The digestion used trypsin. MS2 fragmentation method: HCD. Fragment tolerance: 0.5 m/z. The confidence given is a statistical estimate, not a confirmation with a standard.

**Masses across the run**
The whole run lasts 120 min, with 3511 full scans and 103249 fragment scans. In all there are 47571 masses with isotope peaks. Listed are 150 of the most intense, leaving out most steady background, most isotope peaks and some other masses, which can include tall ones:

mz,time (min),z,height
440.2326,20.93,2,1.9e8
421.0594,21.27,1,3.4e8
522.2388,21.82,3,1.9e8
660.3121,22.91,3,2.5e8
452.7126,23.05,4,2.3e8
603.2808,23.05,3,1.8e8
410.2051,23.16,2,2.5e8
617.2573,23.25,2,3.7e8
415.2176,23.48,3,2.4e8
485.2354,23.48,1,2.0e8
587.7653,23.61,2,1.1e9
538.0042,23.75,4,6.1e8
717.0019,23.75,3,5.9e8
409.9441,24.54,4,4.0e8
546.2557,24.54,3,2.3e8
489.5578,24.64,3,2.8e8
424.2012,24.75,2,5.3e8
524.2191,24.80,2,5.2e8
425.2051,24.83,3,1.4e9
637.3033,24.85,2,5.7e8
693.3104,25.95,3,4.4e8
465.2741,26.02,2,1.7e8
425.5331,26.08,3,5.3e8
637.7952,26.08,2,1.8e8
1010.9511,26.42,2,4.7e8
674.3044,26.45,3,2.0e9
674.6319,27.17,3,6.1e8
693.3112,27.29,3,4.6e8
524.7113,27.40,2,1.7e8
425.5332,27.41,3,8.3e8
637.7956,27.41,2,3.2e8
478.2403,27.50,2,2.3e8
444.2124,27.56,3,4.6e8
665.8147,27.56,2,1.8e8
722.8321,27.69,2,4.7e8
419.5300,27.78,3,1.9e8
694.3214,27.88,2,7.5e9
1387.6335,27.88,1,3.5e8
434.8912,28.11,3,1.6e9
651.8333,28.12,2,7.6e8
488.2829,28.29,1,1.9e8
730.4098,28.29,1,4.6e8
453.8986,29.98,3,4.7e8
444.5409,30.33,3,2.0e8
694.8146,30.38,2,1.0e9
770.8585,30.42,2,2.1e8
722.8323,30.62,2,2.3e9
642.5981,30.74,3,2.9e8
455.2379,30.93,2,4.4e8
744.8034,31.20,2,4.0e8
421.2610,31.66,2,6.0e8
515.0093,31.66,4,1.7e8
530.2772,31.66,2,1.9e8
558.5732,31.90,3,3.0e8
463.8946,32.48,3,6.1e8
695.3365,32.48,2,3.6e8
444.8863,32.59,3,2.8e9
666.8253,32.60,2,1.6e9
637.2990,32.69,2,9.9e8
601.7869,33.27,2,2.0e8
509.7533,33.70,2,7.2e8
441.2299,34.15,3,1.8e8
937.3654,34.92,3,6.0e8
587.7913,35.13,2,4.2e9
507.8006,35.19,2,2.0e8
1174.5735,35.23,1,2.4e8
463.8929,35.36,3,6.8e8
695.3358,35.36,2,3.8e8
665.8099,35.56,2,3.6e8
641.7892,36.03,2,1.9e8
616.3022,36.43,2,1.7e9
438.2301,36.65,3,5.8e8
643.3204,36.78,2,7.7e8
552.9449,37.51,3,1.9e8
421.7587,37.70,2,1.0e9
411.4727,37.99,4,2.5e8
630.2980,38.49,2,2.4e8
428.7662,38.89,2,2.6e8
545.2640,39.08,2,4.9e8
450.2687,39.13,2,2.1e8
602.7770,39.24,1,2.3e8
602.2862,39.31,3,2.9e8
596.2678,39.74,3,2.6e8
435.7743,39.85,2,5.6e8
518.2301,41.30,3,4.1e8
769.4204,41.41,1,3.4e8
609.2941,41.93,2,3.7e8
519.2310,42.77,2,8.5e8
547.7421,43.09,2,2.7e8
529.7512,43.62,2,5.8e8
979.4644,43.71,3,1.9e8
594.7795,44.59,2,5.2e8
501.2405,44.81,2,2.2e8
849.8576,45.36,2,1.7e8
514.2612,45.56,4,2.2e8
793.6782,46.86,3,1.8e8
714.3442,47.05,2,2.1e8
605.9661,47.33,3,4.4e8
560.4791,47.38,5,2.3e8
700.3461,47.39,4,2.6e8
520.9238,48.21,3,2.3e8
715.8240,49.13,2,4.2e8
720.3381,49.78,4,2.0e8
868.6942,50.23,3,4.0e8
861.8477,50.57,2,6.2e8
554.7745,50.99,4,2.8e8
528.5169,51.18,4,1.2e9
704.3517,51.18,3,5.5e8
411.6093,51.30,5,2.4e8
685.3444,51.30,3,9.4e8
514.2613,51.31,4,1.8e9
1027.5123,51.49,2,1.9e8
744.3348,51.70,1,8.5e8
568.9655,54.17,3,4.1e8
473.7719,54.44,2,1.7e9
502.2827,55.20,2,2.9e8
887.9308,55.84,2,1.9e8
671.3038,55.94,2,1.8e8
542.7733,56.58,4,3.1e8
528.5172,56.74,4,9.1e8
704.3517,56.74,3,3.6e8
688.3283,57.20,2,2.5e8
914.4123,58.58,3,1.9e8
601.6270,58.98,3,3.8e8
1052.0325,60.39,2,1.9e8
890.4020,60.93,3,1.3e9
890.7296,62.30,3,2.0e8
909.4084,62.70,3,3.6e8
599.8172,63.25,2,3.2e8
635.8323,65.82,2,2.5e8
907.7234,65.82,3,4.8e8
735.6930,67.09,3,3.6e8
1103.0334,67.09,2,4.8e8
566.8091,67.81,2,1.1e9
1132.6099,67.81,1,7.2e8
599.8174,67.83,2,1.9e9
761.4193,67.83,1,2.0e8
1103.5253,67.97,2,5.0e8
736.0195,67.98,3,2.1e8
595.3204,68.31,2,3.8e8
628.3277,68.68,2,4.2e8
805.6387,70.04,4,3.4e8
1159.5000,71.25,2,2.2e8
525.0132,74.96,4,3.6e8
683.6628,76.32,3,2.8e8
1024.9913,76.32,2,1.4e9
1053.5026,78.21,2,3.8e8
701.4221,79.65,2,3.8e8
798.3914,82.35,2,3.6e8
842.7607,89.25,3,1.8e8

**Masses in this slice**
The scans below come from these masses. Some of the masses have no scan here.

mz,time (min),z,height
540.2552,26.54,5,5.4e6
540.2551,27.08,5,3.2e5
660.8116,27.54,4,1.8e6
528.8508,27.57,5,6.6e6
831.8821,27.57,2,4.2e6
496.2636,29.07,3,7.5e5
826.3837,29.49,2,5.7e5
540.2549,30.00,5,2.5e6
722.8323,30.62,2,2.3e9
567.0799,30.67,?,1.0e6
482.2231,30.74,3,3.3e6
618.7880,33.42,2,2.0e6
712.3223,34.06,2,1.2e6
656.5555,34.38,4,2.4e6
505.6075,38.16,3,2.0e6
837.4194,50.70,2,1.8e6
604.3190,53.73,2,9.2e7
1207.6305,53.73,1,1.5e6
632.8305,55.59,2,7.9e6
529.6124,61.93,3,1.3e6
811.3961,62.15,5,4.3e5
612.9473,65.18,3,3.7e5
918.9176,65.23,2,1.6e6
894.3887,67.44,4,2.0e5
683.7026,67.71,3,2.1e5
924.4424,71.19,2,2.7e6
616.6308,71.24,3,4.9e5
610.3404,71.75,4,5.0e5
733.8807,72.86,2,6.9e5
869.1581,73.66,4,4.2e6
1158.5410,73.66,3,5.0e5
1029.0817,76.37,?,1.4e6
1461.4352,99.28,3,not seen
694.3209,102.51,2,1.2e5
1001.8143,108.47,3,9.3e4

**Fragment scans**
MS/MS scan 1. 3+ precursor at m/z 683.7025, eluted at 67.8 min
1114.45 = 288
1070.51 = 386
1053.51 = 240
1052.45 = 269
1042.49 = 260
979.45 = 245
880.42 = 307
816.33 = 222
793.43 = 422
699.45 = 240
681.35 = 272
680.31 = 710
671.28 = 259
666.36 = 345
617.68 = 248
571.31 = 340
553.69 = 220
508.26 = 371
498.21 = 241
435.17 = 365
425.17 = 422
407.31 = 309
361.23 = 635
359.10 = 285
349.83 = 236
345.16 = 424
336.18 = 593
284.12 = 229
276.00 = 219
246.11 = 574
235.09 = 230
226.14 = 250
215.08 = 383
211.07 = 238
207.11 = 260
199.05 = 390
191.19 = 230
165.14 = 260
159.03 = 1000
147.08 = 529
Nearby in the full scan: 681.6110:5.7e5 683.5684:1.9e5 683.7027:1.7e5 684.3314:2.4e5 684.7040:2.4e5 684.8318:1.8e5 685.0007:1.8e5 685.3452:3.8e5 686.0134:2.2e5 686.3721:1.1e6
Peak labels: 147.08 y1; 159.03 W immonium; 246.11 y2; 345.16 y3; 508.26 y4; 671.28 b6-NH3; 680.31 y6; 793.43 y7; 816.33 y14++; 880.42 y15++; 979.45 y8; 1042.49 a10; 1052.45 b10-H2O; 1070.51 b10
Potential peptides:
1. AAFQNRPPSTWLTAYVVK [0.99]

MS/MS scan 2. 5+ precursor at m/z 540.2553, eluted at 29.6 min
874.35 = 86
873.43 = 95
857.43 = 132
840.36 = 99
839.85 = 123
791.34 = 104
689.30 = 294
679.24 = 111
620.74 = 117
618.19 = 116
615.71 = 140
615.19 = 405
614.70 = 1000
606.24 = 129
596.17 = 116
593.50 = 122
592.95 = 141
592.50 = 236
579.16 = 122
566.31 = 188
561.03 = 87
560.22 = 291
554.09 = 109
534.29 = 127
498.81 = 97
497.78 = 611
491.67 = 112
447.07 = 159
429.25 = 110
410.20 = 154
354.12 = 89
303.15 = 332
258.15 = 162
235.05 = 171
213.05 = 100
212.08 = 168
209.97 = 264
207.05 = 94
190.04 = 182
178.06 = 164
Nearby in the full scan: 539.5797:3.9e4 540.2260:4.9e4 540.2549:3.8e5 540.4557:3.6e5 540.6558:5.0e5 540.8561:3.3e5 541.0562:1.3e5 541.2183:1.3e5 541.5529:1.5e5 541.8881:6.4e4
Peak labels: 190.04 a1; 303.15 a2; 410.20 y3-H2O; 429.25 y7++; 497.78 y8++; 566.31 y9++; 596.17 y5; 615.19 y10++; 791.34 y13++; 839.85 y14++; 857.43 y7
Potential peptides:
1. [Carbamidomethyl]-C[Carbamidomethyl]IC[Carbamidomethyl]RPGFAPSHEPHHC[Carbamidomethyl]TPARPR [0.35]

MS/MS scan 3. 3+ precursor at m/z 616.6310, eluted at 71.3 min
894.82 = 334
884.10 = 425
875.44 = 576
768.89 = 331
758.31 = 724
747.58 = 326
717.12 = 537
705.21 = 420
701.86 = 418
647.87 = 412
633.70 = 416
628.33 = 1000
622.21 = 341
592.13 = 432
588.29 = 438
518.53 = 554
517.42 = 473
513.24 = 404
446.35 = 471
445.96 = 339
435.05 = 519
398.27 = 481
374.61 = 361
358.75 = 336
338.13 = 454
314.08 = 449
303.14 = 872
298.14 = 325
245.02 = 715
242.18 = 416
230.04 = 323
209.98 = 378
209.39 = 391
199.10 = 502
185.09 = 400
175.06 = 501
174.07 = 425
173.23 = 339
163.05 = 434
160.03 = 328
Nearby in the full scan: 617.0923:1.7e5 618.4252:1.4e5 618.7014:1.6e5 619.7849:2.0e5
Peak labels: 175.06 y1; 230.04 b2; 445.96 b8++; 446.35 y4; 517.42 y5; 701.86 b13++; 758.31 y7
Potential peptides:
1. DNEEPFSAAEIQAALSR [0.90]

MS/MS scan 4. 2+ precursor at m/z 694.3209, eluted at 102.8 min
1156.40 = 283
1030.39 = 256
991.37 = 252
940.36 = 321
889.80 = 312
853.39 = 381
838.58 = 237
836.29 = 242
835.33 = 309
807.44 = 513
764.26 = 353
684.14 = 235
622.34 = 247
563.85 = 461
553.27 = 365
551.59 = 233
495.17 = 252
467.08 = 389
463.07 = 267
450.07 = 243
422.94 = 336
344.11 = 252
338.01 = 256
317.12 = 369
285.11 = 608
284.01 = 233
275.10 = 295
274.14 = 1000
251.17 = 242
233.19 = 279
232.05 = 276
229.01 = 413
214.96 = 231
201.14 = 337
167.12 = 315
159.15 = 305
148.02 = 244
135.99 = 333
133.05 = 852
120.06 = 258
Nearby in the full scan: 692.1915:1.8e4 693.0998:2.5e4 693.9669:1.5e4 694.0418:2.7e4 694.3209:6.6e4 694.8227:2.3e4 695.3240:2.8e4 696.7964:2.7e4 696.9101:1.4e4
Peak labels: 133.05 y1; 201.14 b2; 214.96 y2-NH3; 232.05 y2; 338.01 b3; 344.11 y3-NH3; 467.08 b4; 764.26 b7-H2O; 835.33 b8-H2O; 853.39 b8; 940.36 b9; 1156.40 b11
Potential peptides:
1. ISHELDSASSEVN [0.99]

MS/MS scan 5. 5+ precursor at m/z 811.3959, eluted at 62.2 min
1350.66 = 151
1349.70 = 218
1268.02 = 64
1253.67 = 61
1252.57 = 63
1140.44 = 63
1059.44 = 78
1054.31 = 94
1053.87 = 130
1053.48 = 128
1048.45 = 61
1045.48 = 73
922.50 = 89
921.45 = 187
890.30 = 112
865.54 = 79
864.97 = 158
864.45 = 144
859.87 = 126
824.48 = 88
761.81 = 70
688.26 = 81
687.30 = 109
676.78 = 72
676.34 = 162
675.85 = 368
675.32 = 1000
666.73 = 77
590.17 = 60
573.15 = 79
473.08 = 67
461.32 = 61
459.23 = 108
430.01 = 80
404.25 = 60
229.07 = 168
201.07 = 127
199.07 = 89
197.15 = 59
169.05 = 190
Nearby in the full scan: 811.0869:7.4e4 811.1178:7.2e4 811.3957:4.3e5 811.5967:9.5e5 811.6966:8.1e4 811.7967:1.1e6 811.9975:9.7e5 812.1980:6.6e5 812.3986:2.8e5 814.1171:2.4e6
Peak labels: 201.07 a2; 229.07 b2; 461.32 y8++; 675.32 y12++; 687.30 y6; 761.81 y14++; 824.48 y7; 921.45 y8; 922.50 y8 iso1; 1048.45 y27+++; 1140.44 y20++; 1349.70 y12; 1350.66 y12 iso1
Potential peptides:
1. VESSPVPGGTYNALC[Carbamidomethyl]IKDEEKPC[Carbamidomethyl]GDPPSFPHTILQGR [0.90]

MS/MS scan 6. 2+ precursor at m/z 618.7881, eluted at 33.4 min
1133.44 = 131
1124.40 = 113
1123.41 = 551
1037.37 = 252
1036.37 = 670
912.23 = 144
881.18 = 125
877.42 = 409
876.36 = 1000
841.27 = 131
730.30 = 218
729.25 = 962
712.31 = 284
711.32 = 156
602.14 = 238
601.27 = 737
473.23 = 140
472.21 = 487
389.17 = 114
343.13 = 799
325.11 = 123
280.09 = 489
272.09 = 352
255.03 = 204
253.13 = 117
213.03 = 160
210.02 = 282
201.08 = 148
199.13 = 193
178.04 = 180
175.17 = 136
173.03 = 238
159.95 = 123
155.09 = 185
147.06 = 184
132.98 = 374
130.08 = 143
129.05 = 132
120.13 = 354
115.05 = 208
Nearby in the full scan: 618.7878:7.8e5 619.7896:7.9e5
Peak labels: 120.13 F immonium; 173.03 a2; 175.17 y1; 201.08 b2; 255.03 y2-NH3; 272.09 y2; 325.11 y3-H2O; 343.13 y3; 472.21 y4; 473.23 y4 iso1; 601.27 y5; 602.14 y5 iso1; 711.32 y6-H2O; 712.31 y6-NH3; 729.25 y6; 730.30 y6 iso1; 876.36 y7; 877.42 y7 iso1; 1036.37 y8; 1037.37 y8 iso1; 1123.41 y9; 1124.40 y9 iso1
Potential peptides:
1. LSC[Carbamidomethyl]FQEEAPR [0.99]

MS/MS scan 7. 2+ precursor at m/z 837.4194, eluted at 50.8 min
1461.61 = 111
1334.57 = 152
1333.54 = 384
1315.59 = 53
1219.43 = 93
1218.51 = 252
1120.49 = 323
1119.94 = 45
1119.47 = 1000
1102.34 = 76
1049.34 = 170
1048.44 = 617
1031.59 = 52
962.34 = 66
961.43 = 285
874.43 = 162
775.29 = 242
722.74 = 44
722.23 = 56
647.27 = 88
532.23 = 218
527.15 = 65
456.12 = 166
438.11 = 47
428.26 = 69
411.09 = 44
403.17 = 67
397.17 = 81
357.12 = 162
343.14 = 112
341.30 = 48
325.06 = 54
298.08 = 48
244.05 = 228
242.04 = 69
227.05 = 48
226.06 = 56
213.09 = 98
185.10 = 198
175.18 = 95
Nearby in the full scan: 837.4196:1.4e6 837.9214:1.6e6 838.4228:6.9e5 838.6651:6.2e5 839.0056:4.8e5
Peak labels: 175.18 y1; 185.10 a2; 213.09 b2; 341.30 b3; 403.17 y3; 428.26 a4; 438.11 b4-H2O; 456.12 b4; 527.15 a5; 532.23 y4; 647.27 y5; 722.23 y13-H2O++; 775.29 y6; 874.43 y7; 961.43 y8; 962.34 y8 iso1; 1048.44 y9; 1049.34 y9 iso1; 1102.34 y10-NH3; 1119.47 y10; 1218.51 y11; 1219.43 y11 iso1; 1315.59 y12-H2O; 1333.54 y12; 1334.57 y12 iso1; 1461.61 y13
Potential peptides:
1. VLQDVASSVQDEVER [0.99]

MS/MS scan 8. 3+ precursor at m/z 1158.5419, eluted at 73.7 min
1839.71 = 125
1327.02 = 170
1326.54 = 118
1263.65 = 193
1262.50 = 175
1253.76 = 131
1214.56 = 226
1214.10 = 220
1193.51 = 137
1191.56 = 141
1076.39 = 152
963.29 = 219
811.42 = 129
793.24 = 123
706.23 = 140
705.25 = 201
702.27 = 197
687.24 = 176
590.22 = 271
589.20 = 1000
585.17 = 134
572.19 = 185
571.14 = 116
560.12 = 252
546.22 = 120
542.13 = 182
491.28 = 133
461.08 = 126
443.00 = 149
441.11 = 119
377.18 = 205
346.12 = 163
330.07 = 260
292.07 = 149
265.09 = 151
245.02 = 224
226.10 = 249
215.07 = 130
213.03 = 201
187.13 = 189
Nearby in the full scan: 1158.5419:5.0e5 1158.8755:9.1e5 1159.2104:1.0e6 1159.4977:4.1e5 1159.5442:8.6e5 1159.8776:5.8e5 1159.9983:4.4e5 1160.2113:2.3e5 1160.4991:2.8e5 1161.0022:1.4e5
Peak labels: 187.13 a2; 215.07 b2; 330.07 b3; 377.18 y3; 441.11 b4-H2O; 542.13 b5-H2O; 560.12 b5; 571.14 y5-H2O; 572.19 y5-NH3; 589.20 y5; 590.22 y5 iso1; 702.27 y6; 705.25 b6-H2O; 963.29 y8; 1076.39 y9; 1191.56 y10; 1214.10 y21++; 1262.50 y11; 1263.65 a11; 1326.54 y23++
Potential peptides:
1. TLDETYVPKPFDGESFTFHADIC[Carbamidomethyl]TLPDTEK [0.90]

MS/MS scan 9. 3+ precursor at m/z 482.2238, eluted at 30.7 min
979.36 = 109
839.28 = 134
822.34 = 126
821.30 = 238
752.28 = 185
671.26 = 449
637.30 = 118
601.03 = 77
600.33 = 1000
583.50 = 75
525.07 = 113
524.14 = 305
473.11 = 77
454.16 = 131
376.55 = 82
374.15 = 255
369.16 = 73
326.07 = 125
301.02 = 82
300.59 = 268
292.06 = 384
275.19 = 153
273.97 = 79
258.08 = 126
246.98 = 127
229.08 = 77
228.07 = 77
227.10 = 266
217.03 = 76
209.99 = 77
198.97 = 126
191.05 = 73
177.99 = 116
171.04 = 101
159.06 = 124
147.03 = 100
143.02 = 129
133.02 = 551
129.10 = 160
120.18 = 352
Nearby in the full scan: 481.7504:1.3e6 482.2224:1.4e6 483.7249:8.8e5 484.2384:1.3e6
Relative to scan 4, the neutral mass is about 57.02 Da heavier. The peaks in common include scan 4's y1. Moved by the same mass: that scan's b2 to 258.08, b4 to 524.14.
Peak labels: 133.02 y1; 143.02 a1; 171.04 b1; 258.08 b2; 376.55 b6++; 524.14 b4; 525.07 b4 iso1; 637.30 b5; 752.28 b6; 821.30 b7-H2O; 822.34 b7-H2O iso1; 839.28 b7; 979.36 b9-H2O
Potential peptides:
1. [Carbamidomethyl]-ISHELDSASSEVN [0.80]
2. ISH[Carbamidomethyl]ELDSASSEVN [0.05]
Localization is not certain.

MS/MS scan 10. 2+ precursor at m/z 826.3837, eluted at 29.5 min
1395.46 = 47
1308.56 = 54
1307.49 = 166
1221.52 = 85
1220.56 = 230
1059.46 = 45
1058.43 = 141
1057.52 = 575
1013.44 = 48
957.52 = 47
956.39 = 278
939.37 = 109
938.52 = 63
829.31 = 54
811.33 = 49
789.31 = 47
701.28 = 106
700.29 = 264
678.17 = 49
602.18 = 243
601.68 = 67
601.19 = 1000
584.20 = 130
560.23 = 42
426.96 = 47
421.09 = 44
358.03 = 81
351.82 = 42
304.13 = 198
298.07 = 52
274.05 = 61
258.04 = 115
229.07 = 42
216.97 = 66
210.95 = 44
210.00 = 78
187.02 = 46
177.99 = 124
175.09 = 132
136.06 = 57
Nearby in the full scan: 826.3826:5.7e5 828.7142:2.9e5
Peak labels: 136.06 Y immonium; 175.09 y1; 258.04 b3; 304.13 y2; 584.20 y5-NH3; 601.19 y5; 678.17 b7-H2O; 700.29 y6; 701.28 y6 iso1; 811.33 y7-NH3; 938.52 y8-H2O; 939.37 y8-NH3; 956.39 y8; 957.52 y8 iso1; 1057.52 y9; 1058.43 y9 iso1; 1220.56 y10; 1221.52 y10 iso1; 1307.49 y11; 1308.56 y11 iso1
Potential peptides:
1. AGESSYTQQVPAEER [0.99]

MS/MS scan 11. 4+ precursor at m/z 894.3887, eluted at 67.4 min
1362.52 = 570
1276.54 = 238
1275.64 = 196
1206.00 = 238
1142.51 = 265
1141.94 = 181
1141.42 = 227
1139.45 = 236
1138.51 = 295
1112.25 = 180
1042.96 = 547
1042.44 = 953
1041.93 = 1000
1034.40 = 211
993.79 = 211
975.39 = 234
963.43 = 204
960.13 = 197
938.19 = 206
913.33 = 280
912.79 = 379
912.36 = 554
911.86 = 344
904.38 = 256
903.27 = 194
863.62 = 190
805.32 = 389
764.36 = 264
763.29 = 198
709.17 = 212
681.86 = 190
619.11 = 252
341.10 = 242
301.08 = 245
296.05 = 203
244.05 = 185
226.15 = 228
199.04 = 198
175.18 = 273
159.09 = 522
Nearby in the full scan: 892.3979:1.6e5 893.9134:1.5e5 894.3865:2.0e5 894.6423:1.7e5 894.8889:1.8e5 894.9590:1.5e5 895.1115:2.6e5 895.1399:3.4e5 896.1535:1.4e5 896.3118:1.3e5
Peak labels: 159.09 W immonium; 175.18 y1; 244.05 b5++; 619.11 y4; 681.86 y11++; 805.32 y6; 863.62 y14++; 904.38 y7; 911.86 y15++; 912.36 b9; 963.43 y24+++; 975.39 y8; 1034.40 y17-NH3++ or y17-H2O++; 1138.51 y9; 1139.45 y9 iso1; 1141.42 b21-H2O++; 1275.64 y10; 1362.52 y11
Potential peptides:
1. SVDQGLSQPTDDSC[Carbamidomethyl]FDPYTVSHYAVGEEWER [0.90]

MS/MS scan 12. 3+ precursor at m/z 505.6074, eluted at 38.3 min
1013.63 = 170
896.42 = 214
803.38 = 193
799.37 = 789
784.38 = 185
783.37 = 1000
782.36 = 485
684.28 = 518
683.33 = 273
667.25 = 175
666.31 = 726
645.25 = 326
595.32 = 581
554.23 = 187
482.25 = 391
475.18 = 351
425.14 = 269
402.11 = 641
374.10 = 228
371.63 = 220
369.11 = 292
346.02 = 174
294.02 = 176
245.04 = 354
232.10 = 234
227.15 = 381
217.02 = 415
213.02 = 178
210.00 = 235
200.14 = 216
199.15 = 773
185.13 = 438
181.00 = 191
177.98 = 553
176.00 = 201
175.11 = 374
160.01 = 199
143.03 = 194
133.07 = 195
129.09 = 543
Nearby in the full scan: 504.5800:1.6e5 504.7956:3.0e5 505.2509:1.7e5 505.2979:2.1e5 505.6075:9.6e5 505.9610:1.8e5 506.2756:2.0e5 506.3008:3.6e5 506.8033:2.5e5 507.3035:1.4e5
Peak labels: 175.11 y1; 185.13 y3++; 217.02 a2; 232.10 y2; 245.04 b2; 346.02 a3; 369.11 y3; 374.10 b3; 402.11 y7++; 425.14 b7++; 482.25 y4; 595.32 y5; 666.31 y6; 667.25 y6 iso1; 803.38 y7; 1013.63 y9
Potential peptides:
1. DEEKPLHALLHGR [0.99]

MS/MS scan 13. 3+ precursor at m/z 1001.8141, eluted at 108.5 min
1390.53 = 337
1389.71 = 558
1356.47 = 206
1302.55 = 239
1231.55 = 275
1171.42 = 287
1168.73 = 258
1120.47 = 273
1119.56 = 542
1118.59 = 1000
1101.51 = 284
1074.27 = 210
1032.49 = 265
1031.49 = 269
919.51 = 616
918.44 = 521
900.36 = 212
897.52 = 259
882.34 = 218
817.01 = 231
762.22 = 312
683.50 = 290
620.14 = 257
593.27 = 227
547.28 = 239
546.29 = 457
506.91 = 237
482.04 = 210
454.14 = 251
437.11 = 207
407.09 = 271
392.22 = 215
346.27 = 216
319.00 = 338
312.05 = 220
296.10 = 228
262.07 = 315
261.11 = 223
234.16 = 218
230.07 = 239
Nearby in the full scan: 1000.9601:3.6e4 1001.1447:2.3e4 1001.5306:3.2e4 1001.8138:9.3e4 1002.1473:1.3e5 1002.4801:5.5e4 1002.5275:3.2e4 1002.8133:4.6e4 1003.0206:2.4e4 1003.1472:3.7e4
Peak labels: 230.07 y4++; 234.16 a2; 262.07 b2; 319.00 b3; 346.27 y3; 482.04 b4; 546.29 y5; 900.36 y8-H2O; 918.44 y8; 1031.49 y9; 1101.51 y10-NH3; 1118.59 y10; 1119.56 y10 iso1; 1231.55 y11; 1302.55 y12; 1389.71 y13; 1390.53 y13 iso1
Potential peptides:
1. [Carbamidomethyl]-GFGYAEFEDLDSLLSALSLNEESLGNR [0.25]

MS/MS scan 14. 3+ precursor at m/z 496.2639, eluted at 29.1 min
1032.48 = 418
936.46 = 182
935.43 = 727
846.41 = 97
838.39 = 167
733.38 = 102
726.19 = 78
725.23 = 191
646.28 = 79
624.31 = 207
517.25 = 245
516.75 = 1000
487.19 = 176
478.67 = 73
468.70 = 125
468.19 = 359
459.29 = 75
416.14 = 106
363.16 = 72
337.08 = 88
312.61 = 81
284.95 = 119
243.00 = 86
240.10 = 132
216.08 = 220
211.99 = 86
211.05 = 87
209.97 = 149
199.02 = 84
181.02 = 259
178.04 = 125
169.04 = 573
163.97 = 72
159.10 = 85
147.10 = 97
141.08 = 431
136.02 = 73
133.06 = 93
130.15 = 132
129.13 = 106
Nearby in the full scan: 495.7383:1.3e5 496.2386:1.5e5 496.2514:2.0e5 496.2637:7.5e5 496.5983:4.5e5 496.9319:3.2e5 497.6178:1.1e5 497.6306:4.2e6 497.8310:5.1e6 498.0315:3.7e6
Peak labels: 199.02 b2-NH3; 216.08 b2; 312.61 y6++ or y9+++; 363.16 y7++; 416.14 y4; 459.29 y9-H2O++; 468.19 y9++; 487.19 y5; 516.75 y10++; 624.31 y6; 725.23 y7; 726.19 y7 iso1; 838.39 y8; 846.41 b9-NH3; 935.43 y9; 936.46 y9 iso1; 1032.48 y10
Potential peptides:
1. SQPAAPPLTHASGPR [0.99]

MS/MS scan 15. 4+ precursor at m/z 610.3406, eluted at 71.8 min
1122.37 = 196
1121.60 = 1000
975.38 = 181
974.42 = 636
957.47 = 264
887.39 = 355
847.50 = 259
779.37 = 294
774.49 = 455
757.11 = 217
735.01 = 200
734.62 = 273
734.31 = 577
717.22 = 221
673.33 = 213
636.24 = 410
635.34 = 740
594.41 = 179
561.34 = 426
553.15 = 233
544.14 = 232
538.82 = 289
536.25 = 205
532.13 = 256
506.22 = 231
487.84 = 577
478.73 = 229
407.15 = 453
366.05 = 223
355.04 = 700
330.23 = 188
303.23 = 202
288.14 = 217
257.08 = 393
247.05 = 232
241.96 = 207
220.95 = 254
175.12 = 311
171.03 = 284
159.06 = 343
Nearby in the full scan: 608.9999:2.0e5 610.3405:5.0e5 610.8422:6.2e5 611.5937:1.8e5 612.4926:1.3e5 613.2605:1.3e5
Peak labels: 171.03 a2; 175.12 y1; 288.14 y2; 487.84 y8++; 532.13 y4; 538.82 b11++; 561.34 y9++; 635.34 b6; 636.24 b6 iso1; 717.22 y12++; 734.31 b7; 774.49 y6; 847.50 b8; 887.39 y7; 957.47 y8-NH3; 974.42 y8; 975.38 y8 iso1; 1121.60 y9
Potential peptides:
1. VVEHLGVLTGAQLFSLNKDELR [0.99]

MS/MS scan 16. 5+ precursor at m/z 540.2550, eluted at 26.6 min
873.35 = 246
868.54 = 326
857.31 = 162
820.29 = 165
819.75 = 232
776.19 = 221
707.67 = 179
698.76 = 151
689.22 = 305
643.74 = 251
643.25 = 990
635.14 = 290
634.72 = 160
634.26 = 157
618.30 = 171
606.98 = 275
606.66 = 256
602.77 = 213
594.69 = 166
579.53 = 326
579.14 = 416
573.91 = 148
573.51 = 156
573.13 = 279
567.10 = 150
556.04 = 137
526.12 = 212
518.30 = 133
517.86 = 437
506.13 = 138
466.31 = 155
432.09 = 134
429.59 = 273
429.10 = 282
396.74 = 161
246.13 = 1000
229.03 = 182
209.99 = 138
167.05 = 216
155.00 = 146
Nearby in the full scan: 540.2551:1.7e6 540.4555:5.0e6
Peak labels: 246.13 a2; 517.86 y12+++; 579.53 y14+++; 643.25 y10++; 819.75 y13++; 857.31 y7; 868.54 y14++; 873.35 b7-H2O
Potential peptides:
1. C[Carbamidomethyl]IC[Carbamidomethyl]RPGFAPSHEPHH[Carbamidomethyl]C[Carbamidomethyl]TPARPR [0.25]
2. C[Carbamidomethyl]IC[Carbamidomethyl]RPGFAPSHEPH[Carbamidomethyl]HC[Carbamidomethyl]TPARPR [0.10]
Localization is not certain.

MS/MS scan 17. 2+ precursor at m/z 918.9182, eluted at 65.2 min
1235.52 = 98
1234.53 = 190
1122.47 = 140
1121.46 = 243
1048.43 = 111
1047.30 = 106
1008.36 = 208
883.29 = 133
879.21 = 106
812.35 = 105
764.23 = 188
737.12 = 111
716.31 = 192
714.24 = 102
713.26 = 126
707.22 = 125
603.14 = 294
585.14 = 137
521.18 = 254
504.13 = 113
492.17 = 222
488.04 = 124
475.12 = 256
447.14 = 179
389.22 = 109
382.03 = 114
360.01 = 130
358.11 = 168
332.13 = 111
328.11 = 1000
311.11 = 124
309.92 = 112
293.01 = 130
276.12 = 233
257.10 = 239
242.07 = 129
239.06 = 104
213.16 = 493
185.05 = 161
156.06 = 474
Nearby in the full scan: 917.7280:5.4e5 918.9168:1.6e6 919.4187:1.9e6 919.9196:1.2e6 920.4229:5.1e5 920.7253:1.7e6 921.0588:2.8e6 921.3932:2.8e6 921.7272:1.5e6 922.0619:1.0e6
Peak labels: 156.06 y1; 185.05 a2; 213.16 b2; 239.06 y2-H2O; 257.10 y2; 328.11 b3; 358.11 y3; 447.14 a4; 475.12 b4; 521.18 y4; 585.14 b5-H2O; 603.14 b5; 707.22 y6; 716.31 b6; 764.23 y7; 812.35 b7-NH3; 879.21 y8; 1008.36 y9; 1121.46 y10; 1122.47 y10 iso1; 1234.53 y11; 1235.52 y11 iso1
Potential peptides:
1. DPDFQILEDGSVYTTH [0.99]

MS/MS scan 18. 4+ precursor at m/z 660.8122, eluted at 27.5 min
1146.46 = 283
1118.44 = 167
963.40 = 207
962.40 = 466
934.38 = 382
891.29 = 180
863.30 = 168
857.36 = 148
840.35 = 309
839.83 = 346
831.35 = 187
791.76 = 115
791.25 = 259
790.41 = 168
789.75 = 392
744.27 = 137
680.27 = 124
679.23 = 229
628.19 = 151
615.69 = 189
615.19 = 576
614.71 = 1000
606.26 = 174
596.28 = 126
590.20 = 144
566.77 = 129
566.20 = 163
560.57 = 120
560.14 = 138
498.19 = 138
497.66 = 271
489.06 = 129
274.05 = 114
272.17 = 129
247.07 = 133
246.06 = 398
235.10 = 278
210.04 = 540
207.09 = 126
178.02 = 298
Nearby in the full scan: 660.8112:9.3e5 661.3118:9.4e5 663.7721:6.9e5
Peak labels: 246.06 a2; 272.17 y2; 274.05 b2; 497.66 y8++; 560.57 y14+++; 566.20 y9++; 590.20 b4; 596.28 y5; 614.71 y10++; 679.23 y11++ or y6-H2O; 744.27 b6; 789.75 y20+++; 791.25 y13++; 839.83 y14++; 857.36 y7; 863.30 a7; 891.29 b7; 934.38 a8; 962.40 b8; 963.40 b8 iso1; 1118.44 a10; 1146.46 b10
Potential peptides:
1. C[Carbamidomethyl]IC[Carbamidomethyl]RPGFAPSHEPHHC[Carbamidomethyl]TPARPR [0.99]

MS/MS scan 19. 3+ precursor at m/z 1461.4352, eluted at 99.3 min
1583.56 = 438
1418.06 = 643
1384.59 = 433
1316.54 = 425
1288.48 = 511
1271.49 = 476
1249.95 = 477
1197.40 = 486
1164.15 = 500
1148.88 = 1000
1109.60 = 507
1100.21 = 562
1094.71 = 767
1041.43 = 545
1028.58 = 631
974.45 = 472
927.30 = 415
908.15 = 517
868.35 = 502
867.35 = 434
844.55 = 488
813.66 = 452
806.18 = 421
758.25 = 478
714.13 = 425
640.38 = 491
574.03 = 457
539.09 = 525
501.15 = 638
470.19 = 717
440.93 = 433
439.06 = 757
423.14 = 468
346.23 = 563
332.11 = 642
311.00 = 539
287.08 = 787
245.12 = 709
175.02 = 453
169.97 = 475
Peak labels: -
Potential peptides: no peptide assigned

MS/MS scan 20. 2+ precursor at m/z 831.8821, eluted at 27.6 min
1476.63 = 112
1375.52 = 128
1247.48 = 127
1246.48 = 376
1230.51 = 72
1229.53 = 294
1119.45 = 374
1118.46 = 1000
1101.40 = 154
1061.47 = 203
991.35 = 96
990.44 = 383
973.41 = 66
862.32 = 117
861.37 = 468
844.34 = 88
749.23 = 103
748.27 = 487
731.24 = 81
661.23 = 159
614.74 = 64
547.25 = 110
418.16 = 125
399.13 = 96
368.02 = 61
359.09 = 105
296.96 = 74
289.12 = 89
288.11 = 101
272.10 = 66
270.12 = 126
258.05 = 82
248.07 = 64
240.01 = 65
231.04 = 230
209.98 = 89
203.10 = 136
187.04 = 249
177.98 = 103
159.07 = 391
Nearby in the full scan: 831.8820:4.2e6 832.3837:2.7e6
Peak labels: 159.07 a2; 187.04 b2; 270.12 b3-H2O; 272.10 y2-NH3; 288.11 b3; 289.12 y2; 399.13 b4-H2O; 418.16 y3; 547.25 y4; 614.74 y11-H2O++; 661.23 y5; 731.24 y6-NH3; 748.27 y6; 749.23 y6 iso1; 844.34 y7-NH3; 861.37 y7; 862.32 y7 iso1; 973.41 y8-NH3; 990.44 y8; 991.35 y8 iso1; 1061.47 y9; 1101.40 y10-NH3; 1118.46 y10; 1119.45 y10 iso1; 1229.53 y11-NH3; 1230.51 y11-NH3 iso1; 1246.48 y11; 1247.48 y11 iso1; 1375.52 y12; 1476.63 y13
Potential peptides:
1. SVTEQGAELSNEERN [0.99]

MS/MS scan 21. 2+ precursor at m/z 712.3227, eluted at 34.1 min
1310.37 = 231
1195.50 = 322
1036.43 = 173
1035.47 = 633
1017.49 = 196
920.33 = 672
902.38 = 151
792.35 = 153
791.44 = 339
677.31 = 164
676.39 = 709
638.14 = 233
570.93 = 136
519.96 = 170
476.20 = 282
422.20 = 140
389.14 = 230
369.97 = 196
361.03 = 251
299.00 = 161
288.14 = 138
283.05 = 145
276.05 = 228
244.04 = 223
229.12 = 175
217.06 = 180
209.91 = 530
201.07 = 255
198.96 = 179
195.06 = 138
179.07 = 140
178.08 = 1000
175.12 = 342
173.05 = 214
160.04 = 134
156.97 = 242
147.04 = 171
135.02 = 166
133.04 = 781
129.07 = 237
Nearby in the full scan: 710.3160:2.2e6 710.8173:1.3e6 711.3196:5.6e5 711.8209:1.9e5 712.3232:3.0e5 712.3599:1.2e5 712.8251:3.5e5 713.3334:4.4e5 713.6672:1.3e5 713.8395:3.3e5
Peak labels: 175.12 y1; 201.07 a2; 229.12 b2; 288.14 y2; 361.03 a3; 389.14 b3 or y3; 476.20 y4 or a4; 676.39 y6; 677.31 y6 iso1; 791.44 y7; 792.35 y7 iso1; 902.38 y8-H2O; 920.33 y8; 1017.49 y9-H2O; 1035.47 y9; 1036.43 y9 iso1; 1195.50 y10
Potential peptides:
1. LDC[Carbamidomethyl]DEDTVSTIR [0.99]

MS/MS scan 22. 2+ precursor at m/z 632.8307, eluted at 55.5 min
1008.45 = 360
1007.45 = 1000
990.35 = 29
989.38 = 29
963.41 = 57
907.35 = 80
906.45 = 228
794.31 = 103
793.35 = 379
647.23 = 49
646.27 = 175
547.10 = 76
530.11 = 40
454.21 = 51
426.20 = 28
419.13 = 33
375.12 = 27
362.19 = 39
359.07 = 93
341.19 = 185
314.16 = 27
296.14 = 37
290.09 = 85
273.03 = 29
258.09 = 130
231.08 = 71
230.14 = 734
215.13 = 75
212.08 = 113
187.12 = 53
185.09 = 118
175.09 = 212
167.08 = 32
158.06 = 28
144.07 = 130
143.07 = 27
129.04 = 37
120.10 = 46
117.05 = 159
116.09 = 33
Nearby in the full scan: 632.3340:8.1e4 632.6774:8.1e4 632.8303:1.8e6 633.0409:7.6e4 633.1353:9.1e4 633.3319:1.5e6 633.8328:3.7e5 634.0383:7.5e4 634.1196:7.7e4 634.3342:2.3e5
Peak labels: 117.05 a1; 120.10 F immonium; 158.06 y1-NH3; 175.09 y1; 230.14 a2; 258.09 b2; 273.03 y2-NH3; 290.09 y2; 341.19 b3-H2O; 359.07 b3; 419.13 y3; 454.21 b4-H2O; 530.11 y4-NH3; 547.10 y4; 646.27 y5; 647.23 y5 iso1; 793.35 y6; 794.31 y6 iso1; 906.45 y7; 907.35 y7 iso1; 989.38 y8-H2O; 990.35 y8-NH3; 1007.45 y8; 1008.45 y8 iso1
Potential peptides:
1. [Carbamidomethyl]-SITLFVQEDR [0.55]

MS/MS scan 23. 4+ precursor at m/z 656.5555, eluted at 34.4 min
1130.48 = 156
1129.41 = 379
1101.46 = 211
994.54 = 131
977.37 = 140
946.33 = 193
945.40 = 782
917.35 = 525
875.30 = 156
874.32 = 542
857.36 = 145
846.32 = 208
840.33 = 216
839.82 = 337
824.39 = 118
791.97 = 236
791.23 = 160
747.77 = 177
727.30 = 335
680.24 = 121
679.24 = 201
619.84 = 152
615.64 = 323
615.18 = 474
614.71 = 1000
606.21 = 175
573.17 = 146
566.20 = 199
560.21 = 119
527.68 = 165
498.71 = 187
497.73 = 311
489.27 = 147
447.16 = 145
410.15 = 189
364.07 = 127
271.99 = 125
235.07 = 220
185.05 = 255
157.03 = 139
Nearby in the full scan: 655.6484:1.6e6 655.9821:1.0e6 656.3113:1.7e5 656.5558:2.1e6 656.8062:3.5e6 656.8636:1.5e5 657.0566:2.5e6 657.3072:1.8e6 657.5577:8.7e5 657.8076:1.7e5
Against scan 18, the neutral mass is about 17.03 Da lighter. Shared peaks include scan 18's y2, y7, y8++, y9++, y10++, y13++ and y14++. Moved by the same mass: scan 18's b4 to 573.17, b6 to 727.30, b7 to 874.32, b8 to 945.40, b10 to 1129.41.
Peak labels: 157.03 y1-H2O; 271.99 y2; 364.07 b6++; 410.15 y3-H2O; 497.73 y8++; 566.20 y9++; 573.17 b4; 614.71 y10++; 679.24 y11++ or y6-H2O; 727.30 b6; 747.77 y12++; 791.23 y13++; 839.82 y14++; 846.32 a7; 857.36 y7; 874.32 b7; 875.30 b7 iso1; 917.35 a8; 945.40 b8; 946.33 b8 iso1; 977.37 y17++ or y8-NH3; 994.54 y8; 1101.46 a10; 1129.41 b10; 1130.48 b10 iso1
Potential peptides:
1. C[Pyro-carbamidomethyl]IC[Carbamidomethyl]RPGFAPSHEPHHC[Carbamidomethyl]TPARPR [0.70]

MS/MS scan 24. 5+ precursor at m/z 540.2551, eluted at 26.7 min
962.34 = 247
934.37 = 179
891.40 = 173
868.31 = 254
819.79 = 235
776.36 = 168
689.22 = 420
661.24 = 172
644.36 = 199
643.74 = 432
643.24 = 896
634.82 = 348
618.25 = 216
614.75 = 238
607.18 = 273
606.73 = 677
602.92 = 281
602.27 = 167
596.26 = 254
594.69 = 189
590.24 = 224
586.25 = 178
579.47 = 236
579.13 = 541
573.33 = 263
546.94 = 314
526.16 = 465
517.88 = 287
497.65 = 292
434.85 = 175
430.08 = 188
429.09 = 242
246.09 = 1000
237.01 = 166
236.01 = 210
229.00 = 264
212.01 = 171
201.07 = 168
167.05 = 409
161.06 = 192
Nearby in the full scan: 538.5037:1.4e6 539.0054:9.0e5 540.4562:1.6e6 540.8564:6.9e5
Peak labels: 246.09 a2; 526.16 y8++; 546.94 y13+++; 579.47 y14+++; 590.24 b4; 594.69 y9++; 596.26 y5; 643.24 y10++; 776.36 y12++; 819.79 y13++; 868.31 y14++; 891.40 b7; 934.37 a8; 962.34 b8
Potential peptides:
1. C[Carbamidomethyl]IC[Carbamidomethyl]RPGFAPSHEPHH[Carbamidomethyl]C[Carbamidomethyl]TPARPR [0.30]
2. C[Carbamidomethyl]IC[Carbamidomethyl]RPGFAPSHEPH[Carbamidomethyl]HC[Carbamidomethyl]TPARPR [0.25]
3. C[Carbamidomethyl]IC[Carbamidomethyl]RPGFAPSH[Carbamidomethyl]EPHHC[Carbamidomethyl]TPARPR [0.10]
Localization is not certain.

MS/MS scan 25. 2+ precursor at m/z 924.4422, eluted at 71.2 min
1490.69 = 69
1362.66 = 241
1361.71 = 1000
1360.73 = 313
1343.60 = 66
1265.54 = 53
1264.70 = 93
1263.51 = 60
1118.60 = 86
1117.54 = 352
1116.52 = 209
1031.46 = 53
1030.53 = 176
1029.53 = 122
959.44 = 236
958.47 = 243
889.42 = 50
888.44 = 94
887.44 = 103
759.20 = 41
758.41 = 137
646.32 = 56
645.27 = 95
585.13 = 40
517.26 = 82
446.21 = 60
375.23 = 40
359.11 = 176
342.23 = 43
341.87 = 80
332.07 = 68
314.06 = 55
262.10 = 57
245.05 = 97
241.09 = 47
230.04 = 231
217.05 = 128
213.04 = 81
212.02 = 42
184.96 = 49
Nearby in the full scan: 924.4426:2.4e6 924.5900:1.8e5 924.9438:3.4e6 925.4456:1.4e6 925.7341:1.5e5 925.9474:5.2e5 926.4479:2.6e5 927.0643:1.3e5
The same neutral mass as scan 3, at another charge and at about the same time. Shared peaks include that scan's b2, y4, y5 and y7.
Peak labels: 212.02 b2-H2O; 213.04 b2-NH3; 230.04 b2; 245.05 y2-NH3; 262.10 y2; 342.23 b3-NH3; 359.11 b3; 375.23 y3; 446.21 y4; 517.26 y5; 585.13 b5; 645.27 y6; 758.41 y7; 887.44 y8; 958.47 y9; 1029.53 y10; 1116.52 y11; 1263.51 y12; 1343.60 y13-NH3; 1360.73 y13
Potential peptides:
1. DNEEPFSAAEIQAALSR [0.99]

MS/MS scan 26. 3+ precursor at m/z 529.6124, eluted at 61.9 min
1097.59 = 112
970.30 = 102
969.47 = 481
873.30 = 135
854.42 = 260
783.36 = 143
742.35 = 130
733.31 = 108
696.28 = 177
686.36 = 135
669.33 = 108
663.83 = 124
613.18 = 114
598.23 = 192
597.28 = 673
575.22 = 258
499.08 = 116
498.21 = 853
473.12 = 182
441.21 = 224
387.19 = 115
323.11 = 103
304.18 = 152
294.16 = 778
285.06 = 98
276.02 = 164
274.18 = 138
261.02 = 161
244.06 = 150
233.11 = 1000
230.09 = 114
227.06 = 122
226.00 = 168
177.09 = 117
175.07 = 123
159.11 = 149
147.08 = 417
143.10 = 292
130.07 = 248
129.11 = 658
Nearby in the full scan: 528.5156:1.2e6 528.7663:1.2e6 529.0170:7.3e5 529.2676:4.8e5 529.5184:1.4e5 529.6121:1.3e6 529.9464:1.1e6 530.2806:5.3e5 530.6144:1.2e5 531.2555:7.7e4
Peak labels: 129.11 y1-H2O; 147.08 y1; 233.11 a2; 261.02 b2; 276.02 y2-H2O; 294.16 y2; 441.21 y3; 473.12 b4-NH3; 498.21 y4; 499.08 y4 iso1; 597.28 y5; 598.23 y5 iso1; 663.83 y12++; 696.28 y6; 733.31 b6; 783.36 y7; 854.42 y8; 969.47 y9; 970.30 y9 iso1; 1097.59 y10
Potential peptides:
1. FINDKDASVVGFFK [0.99]

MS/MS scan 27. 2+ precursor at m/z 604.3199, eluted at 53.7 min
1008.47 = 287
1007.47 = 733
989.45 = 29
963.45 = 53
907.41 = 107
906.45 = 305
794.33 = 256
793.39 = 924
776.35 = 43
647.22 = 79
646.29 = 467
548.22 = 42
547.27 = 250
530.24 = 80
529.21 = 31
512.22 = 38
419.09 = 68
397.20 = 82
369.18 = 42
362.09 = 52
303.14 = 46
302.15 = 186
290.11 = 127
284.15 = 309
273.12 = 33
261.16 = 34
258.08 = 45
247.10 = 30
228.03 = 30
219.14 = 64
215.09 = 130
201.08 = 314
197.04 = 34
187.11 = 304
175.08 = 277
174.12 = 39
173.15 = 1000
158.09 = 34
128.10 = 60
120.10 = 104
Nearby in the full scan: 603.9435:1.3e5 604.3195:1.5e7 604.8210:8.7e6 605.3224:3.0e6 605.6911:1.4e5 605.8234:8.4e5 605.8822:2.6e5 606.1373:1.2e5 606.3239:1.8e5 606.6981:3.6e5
Peak labels: 120.10 F immonium; 158.09 y1-NH3; 173.15 a2; 175.08 y1; 201.08 b2; 273.12 y2-NH3; 284.15 b3-H2O; 290.11 y2; 302.15 b3; 397.20 b4-H2O; 419.09 y3; 529.21 y4-H2O; 530.24 y4-NH3; 547.27 y4; 548.22 y4 iso1; 646.29 y5; 647.22 y5 iso1; 776.35 y6-NH3; 793.39 y6; 794.33 y6 iso1; 906.45 y7; 907.41 y7 iso1; 989.45 y8-H2O; 1007.47 y8; 1008.47 y8 iso1
Potential peptides:
1. SITLFVQEDR [0.99]

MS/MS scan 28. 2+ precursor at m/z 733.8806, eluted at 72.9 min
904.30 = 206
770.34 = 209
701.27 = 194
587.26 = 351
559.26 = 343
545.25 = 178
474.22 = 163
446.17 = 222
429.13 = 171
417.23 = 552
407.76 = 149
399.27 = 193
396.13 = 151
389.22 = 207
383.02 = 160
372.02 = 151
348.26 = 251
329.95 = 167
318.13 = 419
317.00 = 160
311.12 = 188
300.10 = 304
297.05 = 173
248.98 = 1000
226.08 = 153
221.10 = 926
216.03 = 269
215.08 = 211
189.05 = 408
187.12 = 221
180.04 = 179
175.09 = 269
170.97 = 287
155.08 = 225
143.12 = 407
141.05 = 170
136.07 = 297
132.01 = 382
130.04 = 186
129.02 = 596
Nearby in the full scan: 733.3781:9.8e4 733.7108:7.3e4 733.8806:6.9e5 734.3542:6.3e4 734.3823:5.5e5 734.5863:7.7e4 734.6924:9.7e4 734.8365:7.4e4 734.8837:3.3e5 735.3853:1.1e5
Peak labels: 132.01 y1; 136.07 Y immonium; 170.97 y2-H2O; 189.05 y2; 221.10 a2; 248.98 b2; 300.10 y3-H2O; 318.13 y3; 348.26 b3; 417.23 b4-H2O; 545.25 b5-H2O; 587.26 y6; 904.30 y9
Potential peptides:
1. TFVSQPGYVGLEGL [0.99]

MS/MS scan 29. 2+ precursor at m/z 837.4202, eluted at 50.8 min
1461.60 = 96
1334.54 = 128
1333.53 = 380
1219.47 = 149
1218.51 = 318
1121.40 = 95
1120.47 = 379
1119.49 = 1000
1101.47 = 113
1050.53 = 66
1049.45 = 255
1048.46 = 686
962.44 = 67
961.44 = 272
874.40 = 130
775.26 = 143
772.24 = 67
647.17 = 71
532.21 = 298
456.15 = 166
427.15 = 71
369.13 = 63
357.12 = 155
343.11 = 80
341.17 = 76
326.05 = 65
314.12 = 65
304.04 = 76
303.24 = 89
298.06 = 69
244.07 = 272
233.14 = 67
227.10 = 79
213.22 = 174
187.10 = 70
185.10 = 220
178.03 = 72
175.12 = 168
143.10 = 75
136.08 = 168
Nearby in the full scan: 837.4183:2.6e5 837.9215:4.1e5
Same precursor as scan 7 and at about the same time. Shared peaks include that scan's y6, y7, y8, y9, y10, y11, y12 and y13.
Peak labels: 175.12 y1; 185.10 a2; 213.22 b2; 341.17 b3; 456.15 b4; 532.21 y4; 647.17 y5; 775.26 y6; 874.40 y7; 961.44 y8; 962.44 y8 iso1; 1048.46 y9; 1049.45 y9 iso1; 1101.47 y10-H2O; 1119.49 y10; 1120.47 y10 iso1; 1218.51 y11; 1219.47 y11 iso1; 1333.53 y12; 1334.54 y12 iso1; 1461.60 y13
Potential peptides:
1. VLQDVASSVQDEVER [0.99]

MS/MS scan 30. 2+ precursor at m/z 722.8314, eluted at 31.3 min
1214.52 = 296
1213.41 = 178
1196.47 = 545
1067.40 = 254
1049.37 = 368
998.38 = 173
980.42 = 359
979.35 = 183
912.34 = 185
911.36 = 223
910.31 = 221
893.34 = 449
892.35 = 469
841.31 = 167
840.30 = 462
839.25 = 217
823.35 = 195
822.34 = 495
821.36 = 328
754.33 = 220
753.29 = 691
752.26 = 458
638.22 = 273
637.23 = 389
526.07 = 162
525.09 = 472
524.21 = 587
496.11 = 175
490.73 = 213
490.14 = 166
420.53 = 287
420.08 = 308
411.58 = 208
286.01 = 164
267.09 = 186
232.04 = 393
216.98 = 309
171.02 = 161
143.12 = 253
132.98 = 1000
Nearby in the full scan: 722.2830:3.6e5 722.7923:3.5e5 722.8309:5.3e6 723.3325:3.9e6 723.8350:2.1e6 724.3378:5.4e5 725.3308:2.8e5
Peak labels: 132.98 y1; 232.04 y2; 420.08 b7++; 496.11 a4; 524.21 b4; 637.23 b5; 752.26 b6; 821.36 b7-H2O; 839.25 b7; 892.35 b8-H2O; 910.31 b8; 979.35 b9-H2O; 1213.41 b11
Potential peptides:
1. ISH[Carbamidomethyl]ELDSASSEVN [0.35]
2. [Carbamidomethyl]-ISHELDSASSEVN [0.35]
3. ISHE[Carbamidomethyl]LDSASSEVN [0.10]
Localization is not certain.

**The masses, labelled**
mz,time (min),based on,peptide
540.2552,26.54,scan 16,C[Carbamidomethyl]IC[Carbamidomethyl]RPGFAPSHEPHH[Carbamidomethyl]C[Carbamidomethyl]TPARPR (only a guess)
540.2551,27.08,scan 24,C[Carbamidomethyl]IC[Carbamidomethyl]RPGFAPSHEPHH[Carbamidomethyl]C[Carbamidomethyl]TPARPR (only a guess)
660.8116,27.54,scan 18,C[Carbamidomethyl]IC[Carbamidomethyl]RPGFAPSHEPHHC[Carbamidomethyl]TPARPR
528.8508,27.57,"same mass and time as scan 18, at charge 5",C[Carbamidomethyl]IC[Carbamidomethyl]RPGFAPSHEPHHC[Carbamidomethyl]TPARPR
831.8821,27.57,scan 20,SVTEQGAELSNEERN
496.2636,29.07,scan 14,SQPAAPPLTHASGPR
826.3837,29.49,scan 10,AGESSYTQQVPAEER
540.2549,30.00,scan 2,[Carbamidomethyl]-C[Carbamidomethyl]IC[Carbamidomethyl]RPGFAPSHEPHHC[Carbamidomethyl]TPARPR (only a guess)
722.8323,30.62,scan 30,ISH[Carbamidomethyl]ELDSASSEVN (only a guess)
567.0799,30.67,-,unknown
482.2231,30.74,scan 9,[Carbamidomethyl]-ISHELDSASSEVN (site uncertain)
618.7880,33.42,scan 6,LSC[Carbamidomethyl]FQEEAPR
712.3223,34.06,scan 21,LDC[Carbamidomethyl]DEDTVSTIR
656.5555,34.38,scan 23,C[Pyro-carbamidomethyl]IC[Carbamidomethyl]RPGFAPSHEPHHC[Carbamidomethyl]TPARPR (uncertain)
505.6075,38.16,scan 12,DEEKPLHALLHGR
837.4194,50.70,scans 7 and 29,VLQDVASSVQDEVER
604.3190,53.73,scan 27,SITLFVQEDR
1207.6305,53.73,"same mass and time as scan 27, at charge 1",SITLFVQEDR
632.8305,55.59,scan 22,[Carbamidomethyl]-SITLFVQEDR (uncertain)
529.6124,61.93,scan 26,FINDKDASVVGFFK
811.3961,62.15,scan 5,VESSPVPGGTYNALC[Carbamidomethyl]IKDEEKPC[Carbamidomethyl]GDPPSFPHTILQGR
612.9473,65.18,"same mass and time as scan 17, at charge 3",DPDFQILEDGSVYTTH
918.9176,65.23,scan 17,DPDFQILEDGSVYTTH
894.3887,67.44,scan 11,SVDQGLSQPTDDSC[Carbamidomethyl]FDPYTVSHYAVGEEWER
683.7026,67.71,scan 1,AAFQNRPPSTWLTAYVVK
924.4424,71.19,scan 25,DNEEPFSAAEIQAALSR
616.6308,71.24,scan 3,DNEEPFSAAEIQAALSR
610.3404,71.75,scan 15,VVEHLGVLTGAQLFSLNKDELR
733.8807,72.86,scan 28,TFVSQPGYVGLEGL
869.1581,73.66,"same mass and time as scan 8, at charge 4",TLDETYVPKPFDGESFTFHADIC[Carbamidomethyl]TLPDTEK
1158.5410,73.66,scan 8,TLDETYVPKPFDGESFTFHADIC[Carbamidomethyl]TLPDTEK
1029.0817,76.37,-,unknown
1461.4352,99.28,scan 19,unknown
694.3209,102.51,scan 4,ISHELDSASSEVN
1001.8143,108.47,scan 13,[Carbamidomethyl]-GFGYAEFEDLDSLLSALSLNEESLGNR (only a guess)